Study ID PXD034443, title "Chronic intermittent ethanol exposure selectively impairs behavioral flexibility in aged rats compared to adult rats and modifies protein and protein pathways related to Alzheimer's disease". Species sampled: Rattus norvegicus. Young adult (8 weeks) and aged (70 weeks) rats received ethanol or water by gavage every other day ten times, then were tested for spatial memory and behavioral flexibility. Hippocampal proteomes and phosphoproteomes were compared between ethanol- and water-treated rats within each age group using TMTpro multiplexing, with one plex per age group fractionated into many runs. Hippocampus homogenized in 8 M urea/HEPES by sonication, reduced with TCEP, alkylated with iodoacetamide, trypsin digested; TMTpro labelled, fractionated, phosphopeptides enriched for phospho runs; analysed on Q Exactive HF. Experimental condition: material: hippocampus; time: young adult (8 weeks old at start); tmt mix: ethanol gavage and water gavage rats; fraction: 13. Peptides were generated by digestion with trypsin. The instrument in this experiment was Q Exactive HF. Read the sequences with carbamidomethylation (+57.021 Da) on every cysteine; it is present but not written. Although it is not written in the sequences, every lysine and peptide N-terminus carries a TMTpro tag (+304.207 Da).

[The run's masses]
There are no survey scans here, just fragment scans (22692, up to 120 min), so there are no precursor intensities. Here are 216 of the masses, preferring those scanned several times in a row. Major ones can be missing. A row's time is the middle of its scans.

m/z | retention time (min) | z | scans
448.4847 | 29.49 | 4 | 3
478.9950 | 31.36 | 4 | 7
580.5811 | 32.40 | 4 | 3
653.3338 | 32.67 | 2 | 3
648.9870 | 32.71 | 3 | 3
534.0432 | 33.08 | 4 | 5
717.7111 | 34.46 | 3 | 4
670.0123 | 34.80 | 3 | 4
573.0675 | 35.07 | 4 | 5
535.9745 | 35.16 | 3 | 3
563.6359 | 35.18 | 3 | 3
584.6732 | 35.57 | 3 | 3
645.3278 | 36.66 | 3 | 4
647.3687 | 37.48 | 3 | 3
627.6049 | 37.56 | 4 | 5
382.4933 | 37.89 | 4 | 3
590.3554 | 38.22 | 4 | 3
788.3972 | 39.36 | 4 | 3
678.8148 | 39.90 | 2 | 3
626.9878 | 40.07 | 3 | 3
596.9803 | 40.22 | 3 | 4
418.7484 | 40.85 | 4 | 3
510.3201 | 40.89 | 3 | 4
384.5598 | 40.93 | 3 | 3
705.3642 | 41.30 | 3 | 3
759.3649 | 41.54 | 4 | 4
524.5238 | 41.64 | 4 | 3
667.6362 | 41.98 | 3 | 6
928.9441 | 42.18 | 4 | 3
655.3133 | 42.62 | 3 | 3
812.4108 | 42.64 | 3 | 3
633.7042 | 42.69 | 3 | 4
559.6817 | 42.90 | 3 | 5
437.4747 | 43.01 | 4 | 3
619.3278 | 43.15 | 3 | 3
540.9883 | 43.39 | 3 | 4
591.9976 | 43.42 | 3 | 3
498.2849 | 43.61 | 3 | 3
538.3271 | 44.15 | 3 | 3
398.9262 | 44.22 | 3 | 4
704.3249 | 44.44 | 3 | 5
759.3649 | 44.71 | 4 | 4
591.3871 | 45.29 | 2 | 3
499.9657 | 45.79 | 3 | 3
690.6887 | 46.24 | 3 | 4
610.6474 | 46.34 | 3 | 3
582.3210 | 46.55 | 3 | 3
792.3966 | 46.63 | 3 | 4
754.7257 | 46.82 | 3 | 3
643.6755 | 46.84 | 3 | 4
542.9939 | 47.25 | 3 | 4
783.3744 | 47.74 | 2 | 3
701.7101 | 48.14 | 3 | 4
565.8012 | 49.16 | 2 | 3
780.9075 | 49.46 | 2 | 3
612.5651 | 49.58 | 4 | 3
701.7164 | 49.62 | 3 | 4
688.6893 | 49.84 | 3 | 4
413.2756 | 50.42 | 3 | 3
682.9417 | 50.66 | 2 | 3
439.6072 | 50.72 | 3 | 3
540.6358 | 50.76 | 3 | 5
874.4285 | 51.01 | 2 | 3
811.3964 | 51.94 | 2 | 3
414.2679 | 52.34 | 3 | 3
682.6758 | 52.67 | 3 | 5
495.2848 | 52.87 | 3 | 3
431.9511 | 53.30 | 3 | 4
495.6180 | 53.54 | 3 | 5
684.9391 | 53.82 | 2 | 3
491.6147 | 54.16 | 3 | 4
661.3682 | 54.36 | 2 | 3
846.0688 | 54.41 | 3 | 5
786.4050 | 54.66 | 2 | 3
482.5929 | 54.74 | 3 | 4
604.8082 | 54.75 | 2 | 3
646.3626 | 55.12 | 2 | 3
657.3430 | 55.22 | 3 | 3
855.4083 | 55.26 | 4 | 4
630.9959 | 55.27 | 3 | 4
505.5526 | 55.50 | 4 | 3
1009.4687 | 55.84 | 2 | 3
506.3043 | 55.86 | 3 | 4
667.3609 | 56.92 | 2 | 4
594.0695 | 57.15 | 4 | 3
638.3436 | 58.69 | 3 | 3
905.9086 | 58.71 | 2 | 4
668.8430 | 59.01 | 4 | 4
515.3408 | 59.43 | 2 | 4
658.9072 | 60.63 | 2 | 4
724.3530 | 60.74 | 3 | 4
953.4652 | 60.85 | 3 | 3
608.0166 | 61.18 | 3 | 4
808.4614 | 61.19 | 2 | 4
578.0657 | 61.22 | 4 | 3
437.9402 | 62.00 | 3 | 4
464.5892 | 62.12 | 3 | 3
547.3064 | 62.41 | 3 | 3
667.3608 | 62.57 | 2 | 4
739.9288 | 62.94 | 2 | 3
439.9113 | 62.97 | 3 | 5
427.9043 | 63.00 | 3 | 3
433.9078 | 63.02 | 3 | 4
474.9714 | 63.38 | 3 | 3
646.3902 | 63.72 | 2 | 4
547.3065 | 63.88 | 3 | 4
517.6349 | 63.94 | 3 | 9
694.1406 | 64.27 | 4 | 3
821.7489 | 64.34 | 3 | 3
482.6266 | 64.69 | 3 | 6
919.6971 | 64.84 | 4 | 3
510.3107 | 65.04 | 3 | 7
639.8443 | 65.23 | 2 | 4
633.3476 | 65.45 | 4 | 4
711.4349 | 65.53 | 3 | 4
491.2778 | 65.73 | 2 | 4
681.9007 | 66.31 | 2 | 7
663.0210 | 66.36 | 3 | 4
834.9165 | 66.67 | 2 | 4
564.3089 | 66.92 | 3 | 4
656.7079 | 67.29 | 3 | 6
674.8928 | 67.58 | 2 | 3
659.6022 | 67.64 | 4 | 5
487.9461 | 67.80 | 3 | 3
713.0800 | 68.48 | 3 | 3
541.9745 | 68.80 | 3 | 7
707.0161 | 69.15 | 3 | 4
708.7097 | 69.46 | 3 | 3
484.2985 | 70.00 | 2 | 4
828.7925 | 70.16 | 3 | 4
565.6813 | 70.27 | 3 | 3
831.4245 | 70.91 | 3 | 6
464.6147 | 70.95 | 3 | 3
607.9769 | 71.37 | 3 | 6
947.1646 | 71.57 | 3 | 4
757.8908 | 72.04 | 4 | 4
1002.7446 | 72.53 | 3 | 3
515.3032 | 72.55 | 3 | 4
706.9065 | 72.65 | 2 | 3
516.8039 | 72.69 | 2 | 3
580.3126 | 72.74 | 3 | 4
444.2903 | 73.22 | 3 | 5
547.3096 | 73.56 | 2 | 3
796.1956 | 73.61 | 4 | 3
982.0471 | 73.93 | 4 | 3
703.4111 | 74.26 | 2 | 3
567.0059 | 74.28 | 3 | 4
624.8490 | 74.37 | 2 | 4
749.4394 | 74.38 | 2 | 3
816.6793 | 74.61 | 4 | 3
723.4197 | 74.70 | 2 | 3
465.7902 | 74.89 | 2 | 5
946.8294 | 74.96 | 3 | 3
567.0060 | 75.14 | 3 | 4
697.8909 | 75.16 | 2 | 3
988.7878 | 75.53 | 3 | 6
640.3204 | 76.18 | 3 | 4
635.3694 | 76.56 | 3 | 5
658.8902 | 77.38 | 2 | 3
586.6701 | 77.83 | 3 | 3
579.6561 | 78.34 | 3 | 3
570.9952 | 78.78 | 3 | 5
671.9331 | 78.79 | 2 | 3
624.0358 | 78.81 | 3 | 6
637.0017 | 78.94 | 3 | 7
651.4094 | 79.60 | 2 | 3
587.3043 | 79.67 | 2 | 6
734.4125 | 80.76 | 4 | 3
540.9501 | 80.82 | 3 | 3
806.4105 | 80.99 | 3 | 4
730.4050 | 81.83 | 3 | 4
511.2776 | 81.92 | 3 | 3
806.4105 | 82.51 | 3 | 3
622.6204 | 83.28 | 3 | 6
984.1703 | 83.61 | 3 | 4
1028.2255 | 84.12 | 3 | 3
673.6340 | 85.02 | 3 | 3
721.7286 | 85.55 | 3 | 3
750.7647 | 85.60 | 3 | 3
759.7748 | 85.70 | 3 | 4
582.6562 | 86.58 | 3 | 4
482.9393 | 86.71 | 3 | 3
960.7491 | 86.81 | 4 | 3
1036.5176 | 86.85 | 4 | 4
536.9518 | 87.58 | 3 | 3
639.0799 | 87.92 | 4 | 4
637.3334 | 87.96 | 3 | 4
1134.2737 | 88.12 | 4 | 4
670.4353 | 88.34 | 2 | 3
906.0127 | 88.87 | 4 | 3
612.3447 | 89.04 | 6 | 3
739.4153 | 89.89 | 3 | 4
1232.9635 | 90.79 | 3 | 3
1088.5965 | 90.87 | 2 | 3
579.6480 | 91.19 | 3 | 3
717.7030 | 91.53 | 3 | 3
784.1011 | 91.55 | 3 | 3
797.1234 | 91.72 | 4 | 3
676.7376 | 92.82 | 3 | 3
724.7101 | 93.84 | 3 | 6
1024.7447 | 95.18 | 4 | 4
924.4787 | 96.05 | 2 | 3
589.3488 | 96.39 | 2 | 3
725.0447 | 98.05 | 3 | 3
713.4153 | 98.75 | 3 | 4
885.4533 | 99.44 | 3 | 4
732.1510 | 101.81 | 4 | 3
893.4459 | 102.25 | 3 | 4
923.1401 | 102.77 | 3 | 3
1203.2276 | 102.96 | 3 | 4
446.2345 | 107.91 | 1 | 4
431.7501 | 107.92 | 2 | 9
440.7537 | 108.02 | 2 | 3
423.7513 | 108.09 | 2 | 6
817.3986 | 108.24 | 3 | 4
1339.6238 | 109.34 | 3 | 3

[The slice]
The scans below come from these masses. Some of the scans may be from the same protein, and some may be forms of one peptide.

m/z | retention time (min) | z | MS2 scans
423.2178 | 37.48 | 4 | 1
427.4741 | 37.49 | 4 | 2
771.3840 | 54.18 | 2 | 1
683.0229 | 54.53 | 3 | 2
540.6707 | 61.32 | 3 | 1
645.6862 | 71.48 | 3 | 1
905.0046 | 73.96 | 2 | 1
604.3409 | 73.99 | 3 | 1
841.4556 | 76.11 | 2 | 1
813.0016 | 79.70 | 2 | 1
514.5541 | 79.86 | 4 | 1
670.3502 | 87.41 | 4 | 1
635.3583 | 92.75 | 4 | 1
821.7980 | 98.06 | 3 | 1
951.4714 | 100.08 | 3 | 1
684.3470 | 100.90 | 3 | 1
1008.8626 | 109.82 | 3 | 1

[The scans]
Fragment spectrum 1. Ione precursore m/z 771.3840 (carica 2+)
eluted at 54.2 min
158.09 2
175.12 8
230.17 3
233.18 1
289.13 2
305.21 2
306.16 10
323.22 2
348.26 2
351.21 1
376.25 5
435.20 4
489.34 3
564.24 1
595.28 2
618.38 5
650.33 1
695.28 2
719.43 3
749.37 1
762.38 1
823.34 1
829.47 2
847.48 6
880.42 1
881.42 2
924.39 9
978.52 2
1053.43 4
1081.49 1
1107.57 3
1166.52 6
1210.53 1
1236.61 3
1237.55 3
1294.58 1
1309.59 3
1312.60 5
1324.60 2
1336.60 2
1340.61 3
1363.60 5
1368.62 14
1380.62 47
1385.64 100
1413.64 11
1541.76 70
Peaks accounted for:
y(1) 175.12
y(2) 306.16
y(3) 435.20
y(4) 564.24
y(5) 695.28
y(6) 823.34
y(7) 924.39
y(8) 1053.43
y(9) 1166.52
b(1) 376.25
b(2) 489.34
b(3) 618.38
b(4) 719.43
b(5) 847.48
b(6) 978.52
b(7) 1107.57
b(8) 1236.61
y(1)-NH3 158.09
y(2)-NH3 289.13
b(5)-H2O 829.47
a(1) 348.26
p-H2O++ 762.38
p 1541.76
whole tag 305.21
Suggested sequence: ALETQMEEMR
Match confidence: confident
Other contenders: none found

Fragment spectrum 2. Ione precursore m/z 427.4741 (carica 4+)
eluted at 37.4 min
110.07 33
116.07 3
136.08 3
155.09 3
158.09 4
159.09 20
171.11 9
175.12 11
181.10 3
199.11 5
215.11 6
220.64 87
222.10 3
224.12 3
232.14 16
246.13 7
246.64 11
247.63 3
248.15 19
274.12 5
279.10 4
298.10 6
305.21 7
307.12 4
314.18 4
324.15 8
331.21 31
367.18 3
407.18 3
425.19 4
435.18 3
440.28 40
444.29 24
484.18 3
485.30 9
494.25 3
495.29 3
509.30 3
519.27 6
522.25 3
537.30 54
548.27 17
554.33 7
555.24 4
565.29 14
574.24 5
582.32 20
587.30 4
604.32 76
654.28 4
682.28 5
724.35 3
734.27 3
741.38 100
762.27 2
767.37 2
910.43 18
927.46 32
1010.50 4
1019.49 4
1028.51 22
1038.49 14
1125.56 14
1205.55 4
Peaks accounted for:
y(1) 175.12
y(2) 232.14
y(3) 331.21
y(4) 444.29
y(5) 604.32
y(6) 741.38
y(7) 927.46
y(8) 1028.51
y(9) 1125.56
b(2) 582.32
y(1)-NH3 158.09
y(2)-NH3 215.11
y(3)-NH3 314.18
y(5)-NH3 587.30
y(6)-NH3 724.35
y(7)-NH3 910.43
y(8)-H2O 1010.50
b(2)-NH3 565.29
a(1) 440.28
a(2) 554.33
int. PT-CO 171.11
int. PT-H2O 181.10
int. PT 199.11
int. CI-CO 246.13
int. CI 274.12
int. HC 298.10
int. WH 324.15
int. TWH-H2O 407.18
int. TWH 425.19
int. WHC 484.18
int. PTWH 522.25
int. PTWHC 682.28
immonium H 110.07
immonium Y 136.08
immonium W 159.09
whole tag 305.21
Suggested sequence: YNPTWHCIVGR
Match confidence: confident
Other contenders: none found

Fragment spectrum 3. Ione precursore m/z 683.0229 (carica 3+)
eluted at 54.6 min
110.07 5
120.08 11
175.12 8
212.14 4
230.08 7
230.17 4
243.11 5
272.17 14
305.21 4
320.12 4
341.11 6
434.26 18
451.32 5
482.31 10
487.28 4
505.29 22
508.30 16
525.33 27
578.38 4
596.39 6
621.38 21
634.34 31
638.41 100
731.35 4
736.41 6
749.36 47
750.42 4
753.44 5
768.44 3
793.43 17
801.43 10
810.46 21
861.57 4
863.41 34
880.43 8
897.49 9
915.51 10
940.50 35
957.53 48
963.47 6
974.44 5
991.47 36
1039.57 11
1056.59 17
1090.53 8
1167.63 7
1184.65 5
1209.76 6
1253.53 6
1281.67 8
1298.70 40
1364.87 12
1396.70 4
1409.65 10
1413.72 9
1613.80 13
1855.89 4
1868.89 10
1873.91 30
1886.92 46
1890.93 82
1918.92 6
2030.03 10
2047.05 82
Peaks accounted for:
y(1) 175.12
y(2) 272.17
y(4) 525.33
y(5) 638.41
y(6) 753.44
y(7) 810.46
y(8) 957.53
y(9) 1056.59
y(10) 1184.65
y(11) 1298.70
y(12) 1413.72
y(14) 1613.80
b(1) 434.26
b(2) 505.29
b(3) 634.34
b(4) 749.36
b(5) 863.41
b(6) 991.47
b(7) 1090.53
b(10) 1409.65
y(4)-NH3 508.30
y(5)-NH3 621.38
y(6)-NH3 736.41
y(7)-NH3 793.43
y(8)-NH3 940.50
y(9)-NH3 1039.57
y(10)-NH3 1167.63
y(11)-NH3 1281.67
y(12)-NH3 1396.70
b(2)-H2O 487.28
b(4)-H2O 731.35
b(6)-NH3 974.44
a(6) 963.47
p 2047.05
int. DN 230.08
int. NQ 243.11
int. FGD 320.12
immonium F 120.08
whole tag 305.21
Suggested sequence: EAEDNQVFGDLPRPR
Match confidence: confident
Other contenders: none found

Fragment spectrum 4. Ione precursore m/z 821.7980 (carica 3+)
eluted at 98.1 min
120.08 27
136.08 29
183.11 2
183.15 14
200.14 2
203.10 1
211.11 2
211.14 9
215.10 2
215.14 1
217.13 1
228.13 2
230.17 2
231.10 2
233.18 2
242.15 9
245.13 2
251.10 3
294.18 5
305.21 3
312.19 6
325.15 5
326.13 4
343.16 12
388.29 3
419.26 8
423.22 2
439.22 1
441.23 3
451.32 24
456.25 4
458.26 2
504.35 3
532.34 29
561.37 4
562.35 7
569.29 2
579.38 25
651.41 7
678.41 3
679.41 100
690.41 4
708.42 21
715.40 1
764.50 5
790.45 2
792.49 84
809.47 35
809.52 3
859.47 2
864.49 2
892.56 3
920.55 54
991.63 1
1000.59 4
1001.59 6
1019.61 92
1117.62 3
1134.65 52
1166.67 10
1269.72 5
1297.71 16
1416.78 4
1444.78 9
Peaks accounted for:
y(1) 451.32
y(2) 579.38
y(3) 708.42
y(4) 809.47
y(7) 1166.67
b(1) 419.26
b(2) 532.34
b(3) 679.41
b(4) 792.49
b(5) 920.55
b(7) 1134.65
b(8) 1297.71
b(9) 1444.78
y(2)-H2O 561.37
y(2)-NH3 562.35
y(3)-H2O 690.41
b(7)-NH3 1117.62
a(2) 504.35
a(3) 651.41
a(4) 764.50
a(5) 892.56
a(8) 1269.72
a(9) 1416.78
int. PL-CO 183.15
int. QV-CO 200.14
int. TE-CO 203.10
int. PL 211.14
int. VD 215.10
int. LT 215.14
int. FP-CO 217.13
int. QV 228.13
int. TE 231.10
int. IQ 242.15
int. FP 245.13
int. PLT-H2O 294.18
int. PLT 312.19
int. QVD 343.16
int. PLTE 441.23
int. IQVD 456.25
int. PLTEQ 569.29
immonium F 120.08
immonium Y 136.08
whole tag 305.21
Suggested sequence: NLFIQVDYFPLTEQK
Match confidence: confident
Other contenders: none found

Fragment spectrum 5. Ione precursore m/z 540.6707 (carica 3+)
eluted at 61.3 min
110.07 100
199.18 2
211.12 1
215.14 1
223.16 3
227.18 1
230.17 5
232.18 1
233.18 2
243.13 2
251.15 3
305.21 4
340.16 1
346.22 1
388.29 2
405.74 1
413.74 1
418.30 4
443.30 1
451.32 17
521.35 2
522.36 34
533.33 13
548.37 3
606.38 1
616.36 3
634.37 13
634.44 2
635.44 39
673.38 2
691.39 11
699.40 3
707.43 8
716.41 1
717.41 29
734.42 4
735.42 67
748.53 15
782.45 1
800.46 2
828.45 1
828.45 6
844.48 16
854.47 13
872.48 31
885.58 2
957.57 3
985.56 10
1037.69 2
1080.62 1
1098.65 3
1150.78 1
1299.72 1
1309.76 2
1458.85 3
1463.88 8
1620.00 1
Peaks accounted for:
y(1) 451.32
y(2) 522.36
y(3) 635.44
y(4) 748.53
y(5) 885.58
y(5)++ 443.30
b(1) 418.30
b(2) 533.33
b(3) 634.37
b(4) 735.42
b(5) 872.48
b(6) 985.56
b(7) 1098.65
b(3)-H2O 616.36
b(4)-H2O 717.41
b(5)-H2O 854.47
a(3) 606.38
a(4) 707.43
a(5) 844.48
a(6) 957.57
p 1620.00
int. LL-CO 199.18
int. HL-CO 223.16
int. LL 227.18
int. HL 251.15
int. TTH 340.16
immonium H 110.07
whole tag 305.21
Suggested sequence: LDTTHLLAK
Match confidence: confident
Other contenders: none found

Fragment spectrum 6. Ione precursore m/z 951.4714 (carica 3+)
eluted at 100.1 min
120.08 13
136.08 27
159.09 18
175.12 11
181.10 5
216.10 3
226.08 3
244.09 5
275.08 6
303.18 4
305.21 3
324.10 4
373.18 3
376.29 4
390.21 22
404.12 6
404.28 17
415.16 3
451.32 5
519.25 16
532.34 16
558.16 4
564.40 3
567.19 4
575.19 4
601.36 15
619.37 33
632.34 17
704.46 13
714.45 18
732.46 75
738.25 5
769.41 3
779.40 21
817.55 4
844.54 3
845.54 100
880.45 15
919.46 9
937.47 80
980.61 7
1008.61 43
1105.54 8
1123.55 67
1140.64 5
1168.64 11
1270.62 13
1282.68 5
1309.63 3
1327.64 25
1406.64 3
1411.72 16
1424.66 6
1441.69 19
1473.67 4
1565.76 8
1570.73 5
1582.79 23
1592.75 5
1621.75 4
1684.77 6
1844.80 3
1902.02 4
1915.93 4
Peaks accounted for:
y(1) 175.12
y(2) 303.18
y(3) 390.21
y(4) 519.25
y(5) 632.34
y(6) 779.40
y(7) 880.45
y(8) 937.47
y(9) 1123.55
y(10) 1270.62
y(11) 1327.64
y(12) 1441.69
y(13) 1570.73
y(14) 1684.77
y(15) 1844.80
b(1) 404.28
b(2) 532.34
b(3) 619.37
b(4) 732.46
b(5) 845.54
b(6) 1008.61
b(7) 1168.64
b(8) 1282.68
b(9) 1411.72
b(11) 1582.79
b(13) 1915.93
y(3)-NH3 373.18
y(8)-H2O 919.46
y(9)-H2O 1105.54
y(11)-H2O 1309.63
y(12)-NH3 1424.66
b(3)-H2O 601.36
b(4)-H2O 714.45
b(11)-NH3 1565.76
a(1) 376.29
a(4) 704.46
a(5) 817.55
a(6) 980.61
a(7) 1140.64
int. QS 216.10
int. NE-H2O 226.08
int. NE 244.09
int. CN 275.08
int. YC 324.10
int. CNE 404.12
int. NENG 415.16
int. YCNE 567.19
immonium F 120.08
immonium Y 136.08
immonium W 159.09
whole tag 305.21
Suggested sequence: VQSLLYCNENGFWGTFLESQR
Match confidence: confident
Other contenders: none found

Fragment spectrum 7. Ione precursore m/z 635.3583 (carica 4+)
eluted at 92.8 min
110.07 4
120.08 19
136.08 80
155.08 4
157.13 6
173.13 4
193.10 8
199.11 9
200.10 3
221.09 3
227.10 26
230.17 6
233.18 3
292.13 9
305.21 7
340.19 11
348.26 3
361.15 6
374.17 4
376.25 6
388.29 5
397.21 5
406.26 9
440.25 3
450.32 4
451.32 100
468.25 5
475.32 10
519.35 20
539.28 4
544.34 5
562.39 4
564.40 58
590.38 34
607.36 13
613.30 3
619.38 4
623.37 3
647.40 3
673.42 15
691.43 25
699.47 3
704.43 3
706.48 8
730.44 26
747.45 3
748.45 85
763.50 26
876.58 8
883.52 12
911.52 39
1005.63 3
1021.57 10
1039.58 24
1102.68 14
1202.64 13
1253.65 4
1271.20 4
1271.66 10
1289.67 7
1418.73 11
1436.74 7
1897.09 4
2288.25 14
Peaks accounted for:
y(1) 451.32
y(2) 564.40
y(4) 706.48
y(5) 763.50
y(6) 876.58
y(7) 1005.63
y(8) 1102.68
b(1) 406.26
b(2) 519.35
b(3) 590.38
b(4) 691.43
b(5) 748.45
b(6) 911.52
b(7) 1039.58
b(8) 1202.64
b(9) 1289.67
b(10) 1436.74
b(4)-H2O 673.42
b(5)-H2O 730.44
b(7)-H2O 1021.57
b(9)-H2O 1271.66
b(10)-H2O 1418.73
a(3) 562.39
a(6) 883.52
int. GY-CO 193.10
int. PE-CO 199.11
int. GAA 200.10
int. GY 221.09
int. PE 227.10
int. YQ 292.13
int. PEL 340.19
int. FPE 374.17
int. PELG 397.21
int. PELGA 468.25
int. PELGAA 539.28
immonium F 120.08
immonium Y 136.08
whole tag 305.21
Suggested sequence: TLATGYQYSFPELGAALK
Match confidence: confident
Other contenders: none found

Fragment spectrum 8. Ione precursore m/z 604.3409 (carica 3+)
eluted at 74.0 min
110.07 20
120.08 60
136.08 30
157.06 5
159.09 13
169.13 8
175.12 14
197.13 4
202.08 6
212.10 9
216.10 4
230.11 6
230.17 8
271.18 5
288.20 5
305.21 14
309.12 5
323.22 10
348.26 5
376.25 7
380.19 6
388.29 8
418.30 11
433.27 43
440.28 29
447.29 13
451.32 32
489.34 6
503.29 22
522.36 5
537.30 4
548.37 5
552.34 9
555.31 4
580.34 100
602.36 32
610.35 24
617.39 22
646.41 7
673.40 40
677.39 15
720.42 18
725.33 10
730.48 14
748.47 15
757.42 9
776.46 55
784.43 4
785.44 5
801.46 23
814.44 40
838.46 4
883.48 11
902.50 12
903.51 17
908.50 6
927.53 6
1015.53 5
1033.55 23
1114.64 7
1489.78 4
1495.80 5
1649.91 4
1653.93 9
Peaks accounted for:
y(1) 175.12
y(2) 288.20
y(4) 503.29
y(5) 602.36
y(6) 673.40
y(7) 801.46
y(8) 902.50
y(9) 1033.55
b(1) 433.27
b(2) 580.34
b(3) 677.39
b(4) 776.46
y(2)-NH3 271.18
y(7)-NH3 784.43
y(9)-H2O 1015.53
a(2) 552.34
a(4) 748.47
int. PV-CO 169.13
int. PV 197.13
int. TQ-H2O 212.10
int. SQ 216.10
int. TQ 230.11
immonium F 120.08
whole tag 305.21
y(7)-NH3 M+1 785.44
y(8) M+1 903.51
Suggested sequence: QFPVMTQAVSQIR selected as M+2
Match confidence: confident
Other contenders: none found

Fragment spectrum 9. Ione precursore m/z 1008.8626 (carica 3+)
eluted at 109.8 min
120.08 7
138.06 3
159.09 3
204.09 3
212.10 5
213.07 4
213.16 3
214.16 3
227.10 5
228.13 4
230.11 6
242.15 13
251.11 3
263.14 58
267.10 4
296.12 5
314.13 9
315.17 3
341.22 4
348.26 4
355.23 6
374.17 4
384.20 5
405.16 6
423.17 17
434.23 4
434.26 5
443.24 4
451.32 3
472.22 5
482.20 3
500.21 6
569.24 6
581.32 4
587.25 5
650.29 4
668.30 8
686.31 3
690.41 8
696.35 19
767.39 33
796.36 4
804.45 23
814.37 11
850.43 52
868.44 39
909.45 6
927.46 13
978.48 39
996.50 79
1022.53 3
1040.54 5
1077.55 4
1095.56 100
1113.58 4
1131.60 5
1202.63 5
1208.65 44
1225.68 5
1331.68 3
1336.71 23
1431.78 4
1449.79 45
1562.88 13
Peaks accounted for:
y(2) 263.14
y(3) 423.17
b(1) 434.26
b(2) 581.32
b(3) 696.35
b(4) 767.39
b(5) 868.44
b(6) 996.50
b(7) 1095.56
b(8) 1208.65
b(9) 1336.71
b(10) 1449.79
b(11) 1562.88
y(3)-H2O 405.16
b(5)-H2O 850.43
b(6)-H2O 978.48
b(7)-H2O 1077.55
b(10)-H2O 1431.78
int. TQ-H2O 212.10
int. VL 213.16
int. LQ-CO 214.16
int. QV 228.13
int. TQ 230.11
int. LQ 242.15
int. PDT-H2O 296.12
int. PDT 314.13
int. SVQ 315.17
int. QVL 341.22
int. LQL 355.23
int. PDTW 500.21
int. PDTWS 587.25
int. PDTWSV 686.31
immonium F 120.08
immonium W 159.09
Suggested sequence: EFDATQVLQLLPDTWSVQLLCPF
Match confidence: confident
Other contenders: none found

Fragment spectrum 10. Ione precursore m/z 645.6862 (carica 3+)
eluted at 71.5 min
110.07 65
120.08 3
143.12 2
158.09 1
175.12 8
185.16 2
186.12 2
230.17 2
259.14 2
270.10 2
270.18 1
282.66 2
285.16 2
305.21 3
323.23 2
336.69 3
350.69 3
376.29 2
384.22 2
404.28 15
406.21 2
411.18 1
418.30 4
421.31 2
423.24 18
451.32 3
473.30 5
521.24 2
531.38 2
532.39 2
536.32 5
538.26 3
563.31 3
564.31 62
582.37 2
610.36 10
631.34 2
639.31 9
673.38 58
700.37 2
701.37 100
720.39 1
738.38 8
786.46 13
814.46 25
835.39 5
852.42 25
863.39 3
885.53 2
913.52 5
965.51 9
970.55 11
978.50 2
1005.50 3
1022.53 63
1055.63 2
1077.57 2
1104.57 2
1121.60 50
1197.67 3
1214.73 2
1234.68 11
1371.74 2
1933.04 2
Peaks accounted for:
y(1) 175.12
y(3) 423.24
y(4) 538.26
y(5) 639.31
y(6) 738.38
y(7) 852.42
y(8) 965.51
y(9) 1022.53
y(10) 1121.60
y(11) 1234.68
y(12) 1371.74
b(1) 404.28
b(2) 564.31
b(3) 701.37
b(4) 814.46
b(5) 913.52
b(6) 970.55
b(8) 1197.67
y(1)-NH3 158.09
y(2)-NH3 259.14
y(3)-NH3 406.21
y(4)-NH3 521.24
y(7)-NH3 835.39
y(9)-NH3 1005.50
y(10)-NH3 1104.57
a(1) 376.29
a(2) 536.32
a(3) 673.38
a(4) 786.46
a(5) 885.53
int. LVG 270.18
int. GIN 285.16
int. VGIN 384.22
int. CHL 411.18
immonium H 110.07
immonium F 120.08
whole tag 305.21
Suggested sequence: VCHLVGINVTDFTR
Match confidence: confident
Other contenders: none found

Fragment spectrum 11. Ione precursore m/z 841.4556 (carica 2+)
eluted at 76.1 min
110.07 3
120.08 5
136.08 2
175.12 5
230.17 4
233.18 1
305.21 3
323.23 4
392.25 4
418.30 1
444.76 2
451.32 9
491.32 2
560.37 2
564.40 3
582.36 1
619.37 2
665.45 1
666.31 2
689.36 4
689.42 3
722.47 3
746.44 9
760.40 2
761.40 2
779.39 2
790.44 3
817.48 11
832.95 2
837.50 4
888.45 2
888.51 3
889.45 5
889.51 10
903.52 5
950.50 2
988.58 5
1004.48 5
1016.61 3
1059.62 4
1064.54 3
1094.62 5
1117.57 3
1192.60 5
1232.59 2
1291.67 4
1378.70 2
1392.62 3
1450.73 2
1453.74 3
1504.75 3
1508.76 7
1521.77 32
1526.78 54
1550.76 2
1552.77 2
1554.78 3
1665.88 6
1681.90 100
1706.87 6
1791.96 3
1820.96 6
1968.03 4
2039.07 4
Peaks accounted for:
y(1) 175.12
y(5) 666.31
y(6) 779.39
b(1) 392.25
b(2) 491.32
b(3) 619.37
b(5) 790.44
b(6) 903.52
b(7) 1016.61
p 1681.90
whole tag 305.21
Suggested sequence: SVQNGIICSLMR
Match confidence: probable
Other contenders: none found

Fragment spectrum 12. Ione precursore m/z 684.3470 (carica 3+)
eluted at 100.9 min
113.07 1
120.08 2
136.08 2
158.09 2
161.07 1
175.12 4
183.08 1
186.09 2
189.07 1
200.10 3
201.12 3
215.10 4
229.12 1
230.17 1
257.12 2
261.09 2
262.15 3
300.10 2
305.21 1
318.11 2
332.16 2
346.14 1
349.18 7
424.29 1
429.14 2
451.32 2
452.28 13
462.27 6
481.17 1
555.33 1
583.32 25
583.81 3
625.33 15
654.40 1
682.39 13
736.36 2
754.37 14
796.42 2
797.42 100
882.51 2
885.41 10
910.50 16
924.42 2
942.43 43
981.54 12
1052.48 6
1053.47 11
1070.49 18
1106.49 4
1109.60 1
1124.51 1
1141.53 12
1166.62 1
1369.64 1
Peaks accounted for:
y(1) 175.12
y(2) 262.15
y(3) 349.18
y(4) 462.27
y(5) 625.33
y(6) 754.37
y(7) 885.41
y(8) 942.43
y(9) 1070.49
y(10) 1141.53
y(12) 1369.64
b(1) 452.28
b(2) 583.32
b(3) 682.39
b(4) 797.42
b(5) 910.50
b(6) 981.54
b(7) 1109.60
b(8) 1166.62
y(1)-NH3 158.09
y(3)-NH3 332.16
y(6)-H2O 736.36
y(8)-H2O 924.42
y(9)-H2O 1052.48
y(9)-NH3 1053.47
y(10)-NH3 1124.51
a(1) 424.29
a(2) 555.33
a(3) 654.40
a(5) 882.51
int. GM-CO 161.07
int. QG 186.09
int. GM 189.07
int. AQ 200.10
int. LS 201.12
int. VD 215.10
int. DI 229.12
int. AQG 257.12
int. ME 261.09
int. GME-H2O 300.10
int. GME 318.11
int. MVD 346.14
int. GMEY 481.17
immonium F 120.08
immonium Y 136.08
whole tag 305.21
Suggested sequence: FMVDIAQGMEYLSSR
Match confidence: confident
Other contenders: none found

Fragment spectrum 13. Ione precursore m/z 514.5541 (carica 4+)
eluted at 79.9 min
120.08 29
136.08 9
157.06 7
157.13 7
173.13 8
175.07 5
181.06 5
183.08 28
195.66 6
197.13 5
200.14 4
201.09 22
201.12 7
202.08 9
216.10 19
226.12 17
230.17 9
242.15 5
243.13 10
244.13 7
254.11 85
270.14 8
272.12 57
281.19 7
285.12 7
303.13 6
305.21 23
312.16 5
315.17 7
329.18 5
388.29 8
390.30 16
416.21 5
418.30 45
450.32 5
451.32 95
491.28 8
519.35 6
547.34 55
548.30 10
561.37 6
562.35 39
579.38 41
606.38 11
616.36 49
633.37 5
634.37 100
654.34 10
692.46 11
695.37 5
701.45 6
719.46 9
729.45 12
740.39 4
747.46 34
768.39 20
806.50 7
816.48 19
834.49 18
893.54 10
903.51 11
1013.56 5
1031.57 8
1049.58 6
Peaks accounted for:
y(1) 451.32
y(2) 579.38
y(3) 692.46
y(4) 806.50
y(5) 893.54
b(1) 418.30
b(2) 547.34
b(3) 634.37
b(4) 747.46
b(5) 834.49
b(7) 1049.58
y(2)-H2O 561.37
y(2)-NH3 562.35
b(3)-H2O 616.36
b(4)-H2O 729.45
b(5)-H2O 816.48
b(6)-H2O 903.51
b(7)-H2O 1031.57
a(1) 390.30
a(2) 519.35
a(3) 606.38
a(4) 719.46
int. SS-H2O 157.06
int. SL-CO 173.13
int. SS 175.07
int. SL 201.12
int. SN 202.08
int. SQ 216.10
int. QL 242.15
int. SSQ-H2O 285.12
int. SSQ 303.13
int. LSN 315.17
int. SQL 329.18
int. LSSQ 416.21
whole tag 305.21
Suggested sequence: IESLSSQLSNLQK
Match confidence: confident
Other contenders: none found

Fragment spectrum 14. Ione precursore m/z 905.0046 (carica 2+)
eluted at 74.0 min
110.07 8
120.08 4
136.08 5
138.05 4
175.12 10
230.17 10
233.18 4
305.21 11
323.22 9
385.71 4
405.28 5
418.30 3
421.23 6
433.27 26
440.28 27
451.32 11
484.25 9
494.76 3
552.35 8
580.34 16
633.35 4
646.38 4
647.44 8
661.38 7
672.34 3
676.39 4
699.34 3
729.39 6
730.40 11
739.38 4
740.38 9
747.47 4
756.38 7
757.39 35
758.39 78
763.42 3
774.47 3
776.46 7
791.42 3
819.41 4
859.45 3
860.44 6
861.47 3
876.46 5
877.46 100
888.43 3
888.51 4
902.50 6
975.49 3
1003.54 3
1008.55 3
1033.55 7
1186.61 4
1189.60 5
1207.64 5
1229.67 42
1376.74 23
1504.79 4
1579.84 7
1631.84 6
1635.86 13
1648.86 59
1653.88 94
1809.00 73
Peaks accounted for:
y(1) 175.12
y(8) 902.50
y(9) 1033.55
y(11) 1229.67
y(12) 1376.74
b(1) 433.27
b(2) 580.34
b(4) 776.46
b(6) 1008.55
b(8) 1207.64
b(11)-NH3 1504.79
a(1) 405.28
a(2) 552.35
p 1809.00
immonium F 120.08
whole tag 305.21
Suggested sequence: QFPVMTQAVSQIR
Match confidence: confident
Other contenders: none found
Likely also present: NVQLEDEGIYNCYITNPPDR, charge 3, m/z 905.44; its peaks: y(4) 484.25, b(3) 646.38, y(6) 699.34, b(5) 888.51, y(8) 975.49, b(6) 1003.54, b(8) 1189.60

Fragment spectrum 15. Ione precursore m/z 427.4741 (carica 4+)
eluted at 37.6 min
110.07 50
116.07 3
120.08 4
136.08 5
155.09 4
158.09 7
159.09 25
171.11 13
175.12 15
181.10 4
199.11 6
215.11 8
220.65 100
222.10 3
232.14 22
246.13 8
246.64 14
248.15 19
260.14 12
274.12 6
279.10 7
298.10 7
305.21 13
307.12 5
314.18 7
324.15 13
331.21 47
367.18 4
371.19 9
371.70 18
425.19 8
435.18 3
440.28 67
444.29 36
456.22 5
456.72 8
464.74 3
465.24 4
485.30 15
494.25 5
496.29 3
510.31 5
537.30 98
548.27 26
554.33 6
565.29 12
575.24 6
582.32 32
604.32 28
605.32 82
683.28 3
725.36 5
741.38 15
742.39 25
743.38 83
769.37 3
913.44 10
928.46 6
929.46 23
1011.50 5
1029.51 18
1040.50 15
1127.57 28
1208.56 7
The same precursor as scan 2 and at about the same time. Shared peaks include that scan's b(2), y(1), y(2), y(3), y(4), y(5) and y(6).
Peaks accounted for:
y(1) 175.12
y(2) 232.14
y(3) 331.21
y(4) 444.29
y(5) 604.32
y(6) 741.38
y(6)++ 371.19
b(2) 582.32
y(1)-NH3 158.09
y(2)-NH3 215.11
y(3)-NH3 314.18
b(2)-NH3 565.29
a(1) 440.28
a(2) 554.33
int. TWH 425.19
immonium H 110.07
immonium Y 136.08
immonium W 159.09
whole tag 305.21
Suggested sequence: YNPTWHCIVGR
Match confidence: confident
Other contenders: none found

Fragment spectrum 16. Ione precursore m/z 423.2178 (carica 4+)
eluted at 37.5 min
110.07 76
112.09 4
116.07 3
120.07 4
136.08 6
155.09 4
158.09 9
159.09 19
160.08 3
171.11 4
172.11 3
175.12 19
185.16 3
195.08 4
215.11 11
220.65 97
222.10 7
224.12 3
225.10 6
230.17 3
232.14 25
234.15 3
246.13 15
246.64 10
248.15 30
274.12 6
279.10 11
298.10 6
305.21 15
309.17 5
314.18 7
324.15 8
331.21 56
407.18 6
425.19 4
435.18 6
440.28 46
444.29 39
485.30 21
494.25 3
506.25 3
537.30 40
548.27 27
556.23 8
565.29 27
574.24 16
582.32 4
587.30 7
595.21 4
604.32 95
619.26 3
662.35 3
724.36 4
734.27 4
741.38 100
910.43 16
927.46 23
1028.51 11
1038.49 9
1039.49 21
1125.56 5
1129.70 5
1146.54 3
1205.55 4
Relative to scan 2, this peptide measures about 17.03 Da lighter. Recurring here: that scan's y(2), y(3), y(4), y(5), y(6), y(7), y(8) and y(9). Moved by the same mass: that scan's b(2) to 565.29.
Peaks accounted for:
y(1) 175.12
y(2) 232.14
y(3) 331.21
y(4) 444.29
y(5) 604.32
y(6) 741.38
y(7) 927.46
y(8) 1028.51
y(9) 1125.56
b(2) 565.29
b(3) 662.35
y(1)-NH3 158.09
y(2)-NH3 215.11
y(3)-NH3 314.18
y(5)-NH3 587.30
y(6)-NH3 724.36
y(7)-NH3 910.43
y(10)-NH3 1205.55
b(2)-NH3 548.27
a(1) 440.28
a(2) 537.30
int. N(-17.03)P 195.08
int. CI-CO 246.13
int. CI 274.12
int. HC 298.10
int. WH 324.15
int. TWH-H2O 407.18
int. TWH 425.19
immonium H 110.07
immonium R-NH3 112.09
immonium Y 136.08
immonium W 159.09
whole tag 305.21
Suggested sequence: YN(-17.03)PTWHCIVGR
Match confidence: likely
Other contenders: none found

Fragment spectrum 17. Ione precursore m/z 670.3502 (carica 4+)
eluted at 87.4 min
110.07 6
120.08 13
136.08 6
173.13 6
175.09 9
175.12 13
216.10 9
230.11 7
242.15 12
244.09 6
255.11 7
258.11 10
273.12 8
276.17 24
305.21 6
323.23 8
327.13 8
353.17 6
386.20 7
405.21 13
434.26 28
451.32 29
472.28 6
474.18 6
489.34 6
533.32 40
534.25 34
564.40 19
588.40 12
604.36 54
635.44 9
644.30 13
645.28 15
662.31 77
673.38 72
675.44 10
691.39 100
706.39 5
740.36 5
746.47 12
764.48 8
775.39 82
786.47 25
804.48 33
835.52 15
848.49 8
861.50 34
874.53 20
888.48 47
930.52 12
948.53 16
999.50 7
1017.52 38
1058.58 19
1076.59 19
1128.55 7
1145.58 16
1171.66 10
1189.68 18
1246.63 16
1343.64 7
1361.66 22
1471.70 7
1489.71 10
Peaks accounted for:
y(1) 175.12
y(2) 276.17
y(3) 405.21
y(4) 534.25
y(5) 662.31
y(6) 775.39
y(7) 888.48
y(8) 1017.52
y(9) 1145.58
y(10) 1246.63
y(11) 1361.66
y(12) 1489.71
b(1) 434.26
b(2) 533.32
b(3) 604.36
b(4) 691.39
b(5) 804.48
b(6) 861.50
b(7) 948.53
b(8) 1076.59
b(9) 1189.68
y(5)-H2O 644.30
y(5)-NH3 645.28
y(8)-H2O 999.50
y(9)-NH3 1128.55
y(11)-H2O 1343.64
y(12)-H2O 1471.70
b(4)-H2O 673.38
b(5)-H2O 786.47
b(7)-H2O 930.52
b(8)-H2O 1058.58
b(9)-H2O 1171.66
int. SQ 216.10
int. TQ 230.11
int. QL 242.15
int. QD 244.09
int. GSQ-H2O 255.11
int. QE 258.11
int. GSQ 273.12
int. LGSQ 386.20
int. DTQE 474.18
whole tag 305.21
Suggested sequence: EVASLGSQLQDTQELLQEETR
Match confidence: confident
Other contenders: none found

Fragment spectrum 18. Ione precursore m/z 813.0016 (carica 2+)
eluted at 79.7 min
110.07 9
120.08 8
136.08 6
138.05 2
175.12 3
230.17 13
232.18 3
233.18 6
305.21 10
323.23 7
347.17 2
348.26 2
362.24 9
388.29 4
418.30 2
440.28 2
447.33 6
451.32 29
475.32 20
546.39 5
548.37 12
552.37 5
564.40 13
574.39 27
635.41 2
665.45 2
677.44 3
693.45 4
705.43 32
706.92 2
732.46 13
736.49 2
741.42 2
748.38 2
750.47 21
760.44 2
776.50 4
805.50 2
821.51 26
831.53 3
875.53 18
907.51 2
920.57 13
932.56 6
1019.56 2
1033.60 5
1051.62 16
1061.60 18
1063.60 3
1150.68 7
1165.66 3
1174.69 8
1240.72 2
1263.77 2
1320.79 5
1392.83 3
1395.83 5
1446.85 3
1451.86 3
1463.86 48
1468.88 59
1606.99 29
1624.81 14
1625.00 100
Peaks accounted for:
y(1) 451.32
y(2) 564.40
y(3) 693.45
y(4) 750.47
y(5) 821.51
y(6) 920.57
y(7) 1051.62
y(8) 1150.68
y(9) 1263.77
b(1) 362.24
b(2) 475.32
b(3) 574.39
b(4) 705.43
b(6) 875.53
b(7) 932.56
b(8) 1061.60
b(9) 1174.69
y(4)-H2O 732.46
y(7)-H2O 1033.60
a(2) 447.33
a(3) 546.39
a(4) 677.44
p 1625.00
whole tag 305.21
Suggested sequence: GLVMVAGELK
Match confidence: confident
Other contenders: none found

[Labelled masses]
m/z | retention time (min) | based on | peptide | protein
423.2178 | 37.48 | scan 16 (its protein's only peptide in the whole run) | YN(-17.03)PTWHCIVGR (uncertain) | Dynll1 (or a close relative), if the peptide is right (rests on one peptide)
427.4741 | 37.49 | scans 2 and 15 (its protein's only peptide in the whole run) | YNPTWHCIVGR | Dynll1 (or a close relative) (rests on one peptide)
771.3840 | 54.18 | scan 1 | ALETQMEEMR | Myh11
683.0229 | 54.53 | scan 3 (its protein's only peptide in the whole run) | EAEDNQVFGDLPRPR | AKT1 substrate 1 (Proline-rich) (Predicted), isoform CRA_e (A6JAT0) (rests on one peptide)
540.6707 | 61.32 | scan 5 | LDTTHLLAK | Sdr39u1
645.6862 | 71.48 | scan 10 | VCHLVGINVTDFTR | Myh11
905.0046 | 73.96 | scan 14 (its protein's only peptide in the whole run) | QFPVMTQAVSQIR | Acad10 (rests on one peptide)
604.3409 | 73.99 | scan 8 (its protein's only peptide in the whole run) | QFPVMTQAVSQIR selected as M+2 | Acad10 (rests on one peptide)
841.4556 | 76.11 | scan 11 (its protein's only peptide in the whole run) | SVQNGIICSLMR | Apba1 (or a close relative) (rests on one peptide)
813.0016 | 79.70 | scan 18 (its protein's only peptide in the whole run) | GLVMVAGELK | Limk1 (rests on one peptide)
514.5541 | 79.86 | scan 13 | IESLSSQLSNLQK | Lmnb1
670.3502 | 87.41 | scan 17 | EVASLGSQLQDTQELLQEETR | Myh11
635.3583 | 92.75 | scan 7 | TLATGYQYSFPELGAALK | Sdr39u1
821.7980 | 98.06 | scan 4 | NLFIQVDYFPLTEQK | Cntnap1
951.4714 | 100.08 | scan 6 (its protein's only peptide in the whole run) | VQSLLYCNENGFWGTFLESQR | Brinp1 (rests on one peptide)
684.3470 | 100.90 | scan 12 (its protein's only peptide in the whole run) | FMVDIAQGMEYLSSR | Mertk (rests on one peptide)
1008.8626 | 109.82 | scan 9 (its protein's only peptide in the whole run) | EFDATQVLQLLPDTWSVQLLCPF | Tgfbrap1 (rests on one peptide)

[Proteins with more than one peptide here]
- Scans 1, 10 and 17: 3 peptides of Myosin heavy chain 11 (Myh11, A0A8I5ZNN9). These scans cover residues 388-401, 1316-1336 and 1543-1552 of its 1980 residues.
- Scans 5 and 7: 2 peptides of Short chain dehydrogenase/reductase family 39U, member 1 (Sdr39u1, A0A8I6AMY4). These scans cover residues 116-124 and 306-323 of its 327 residues.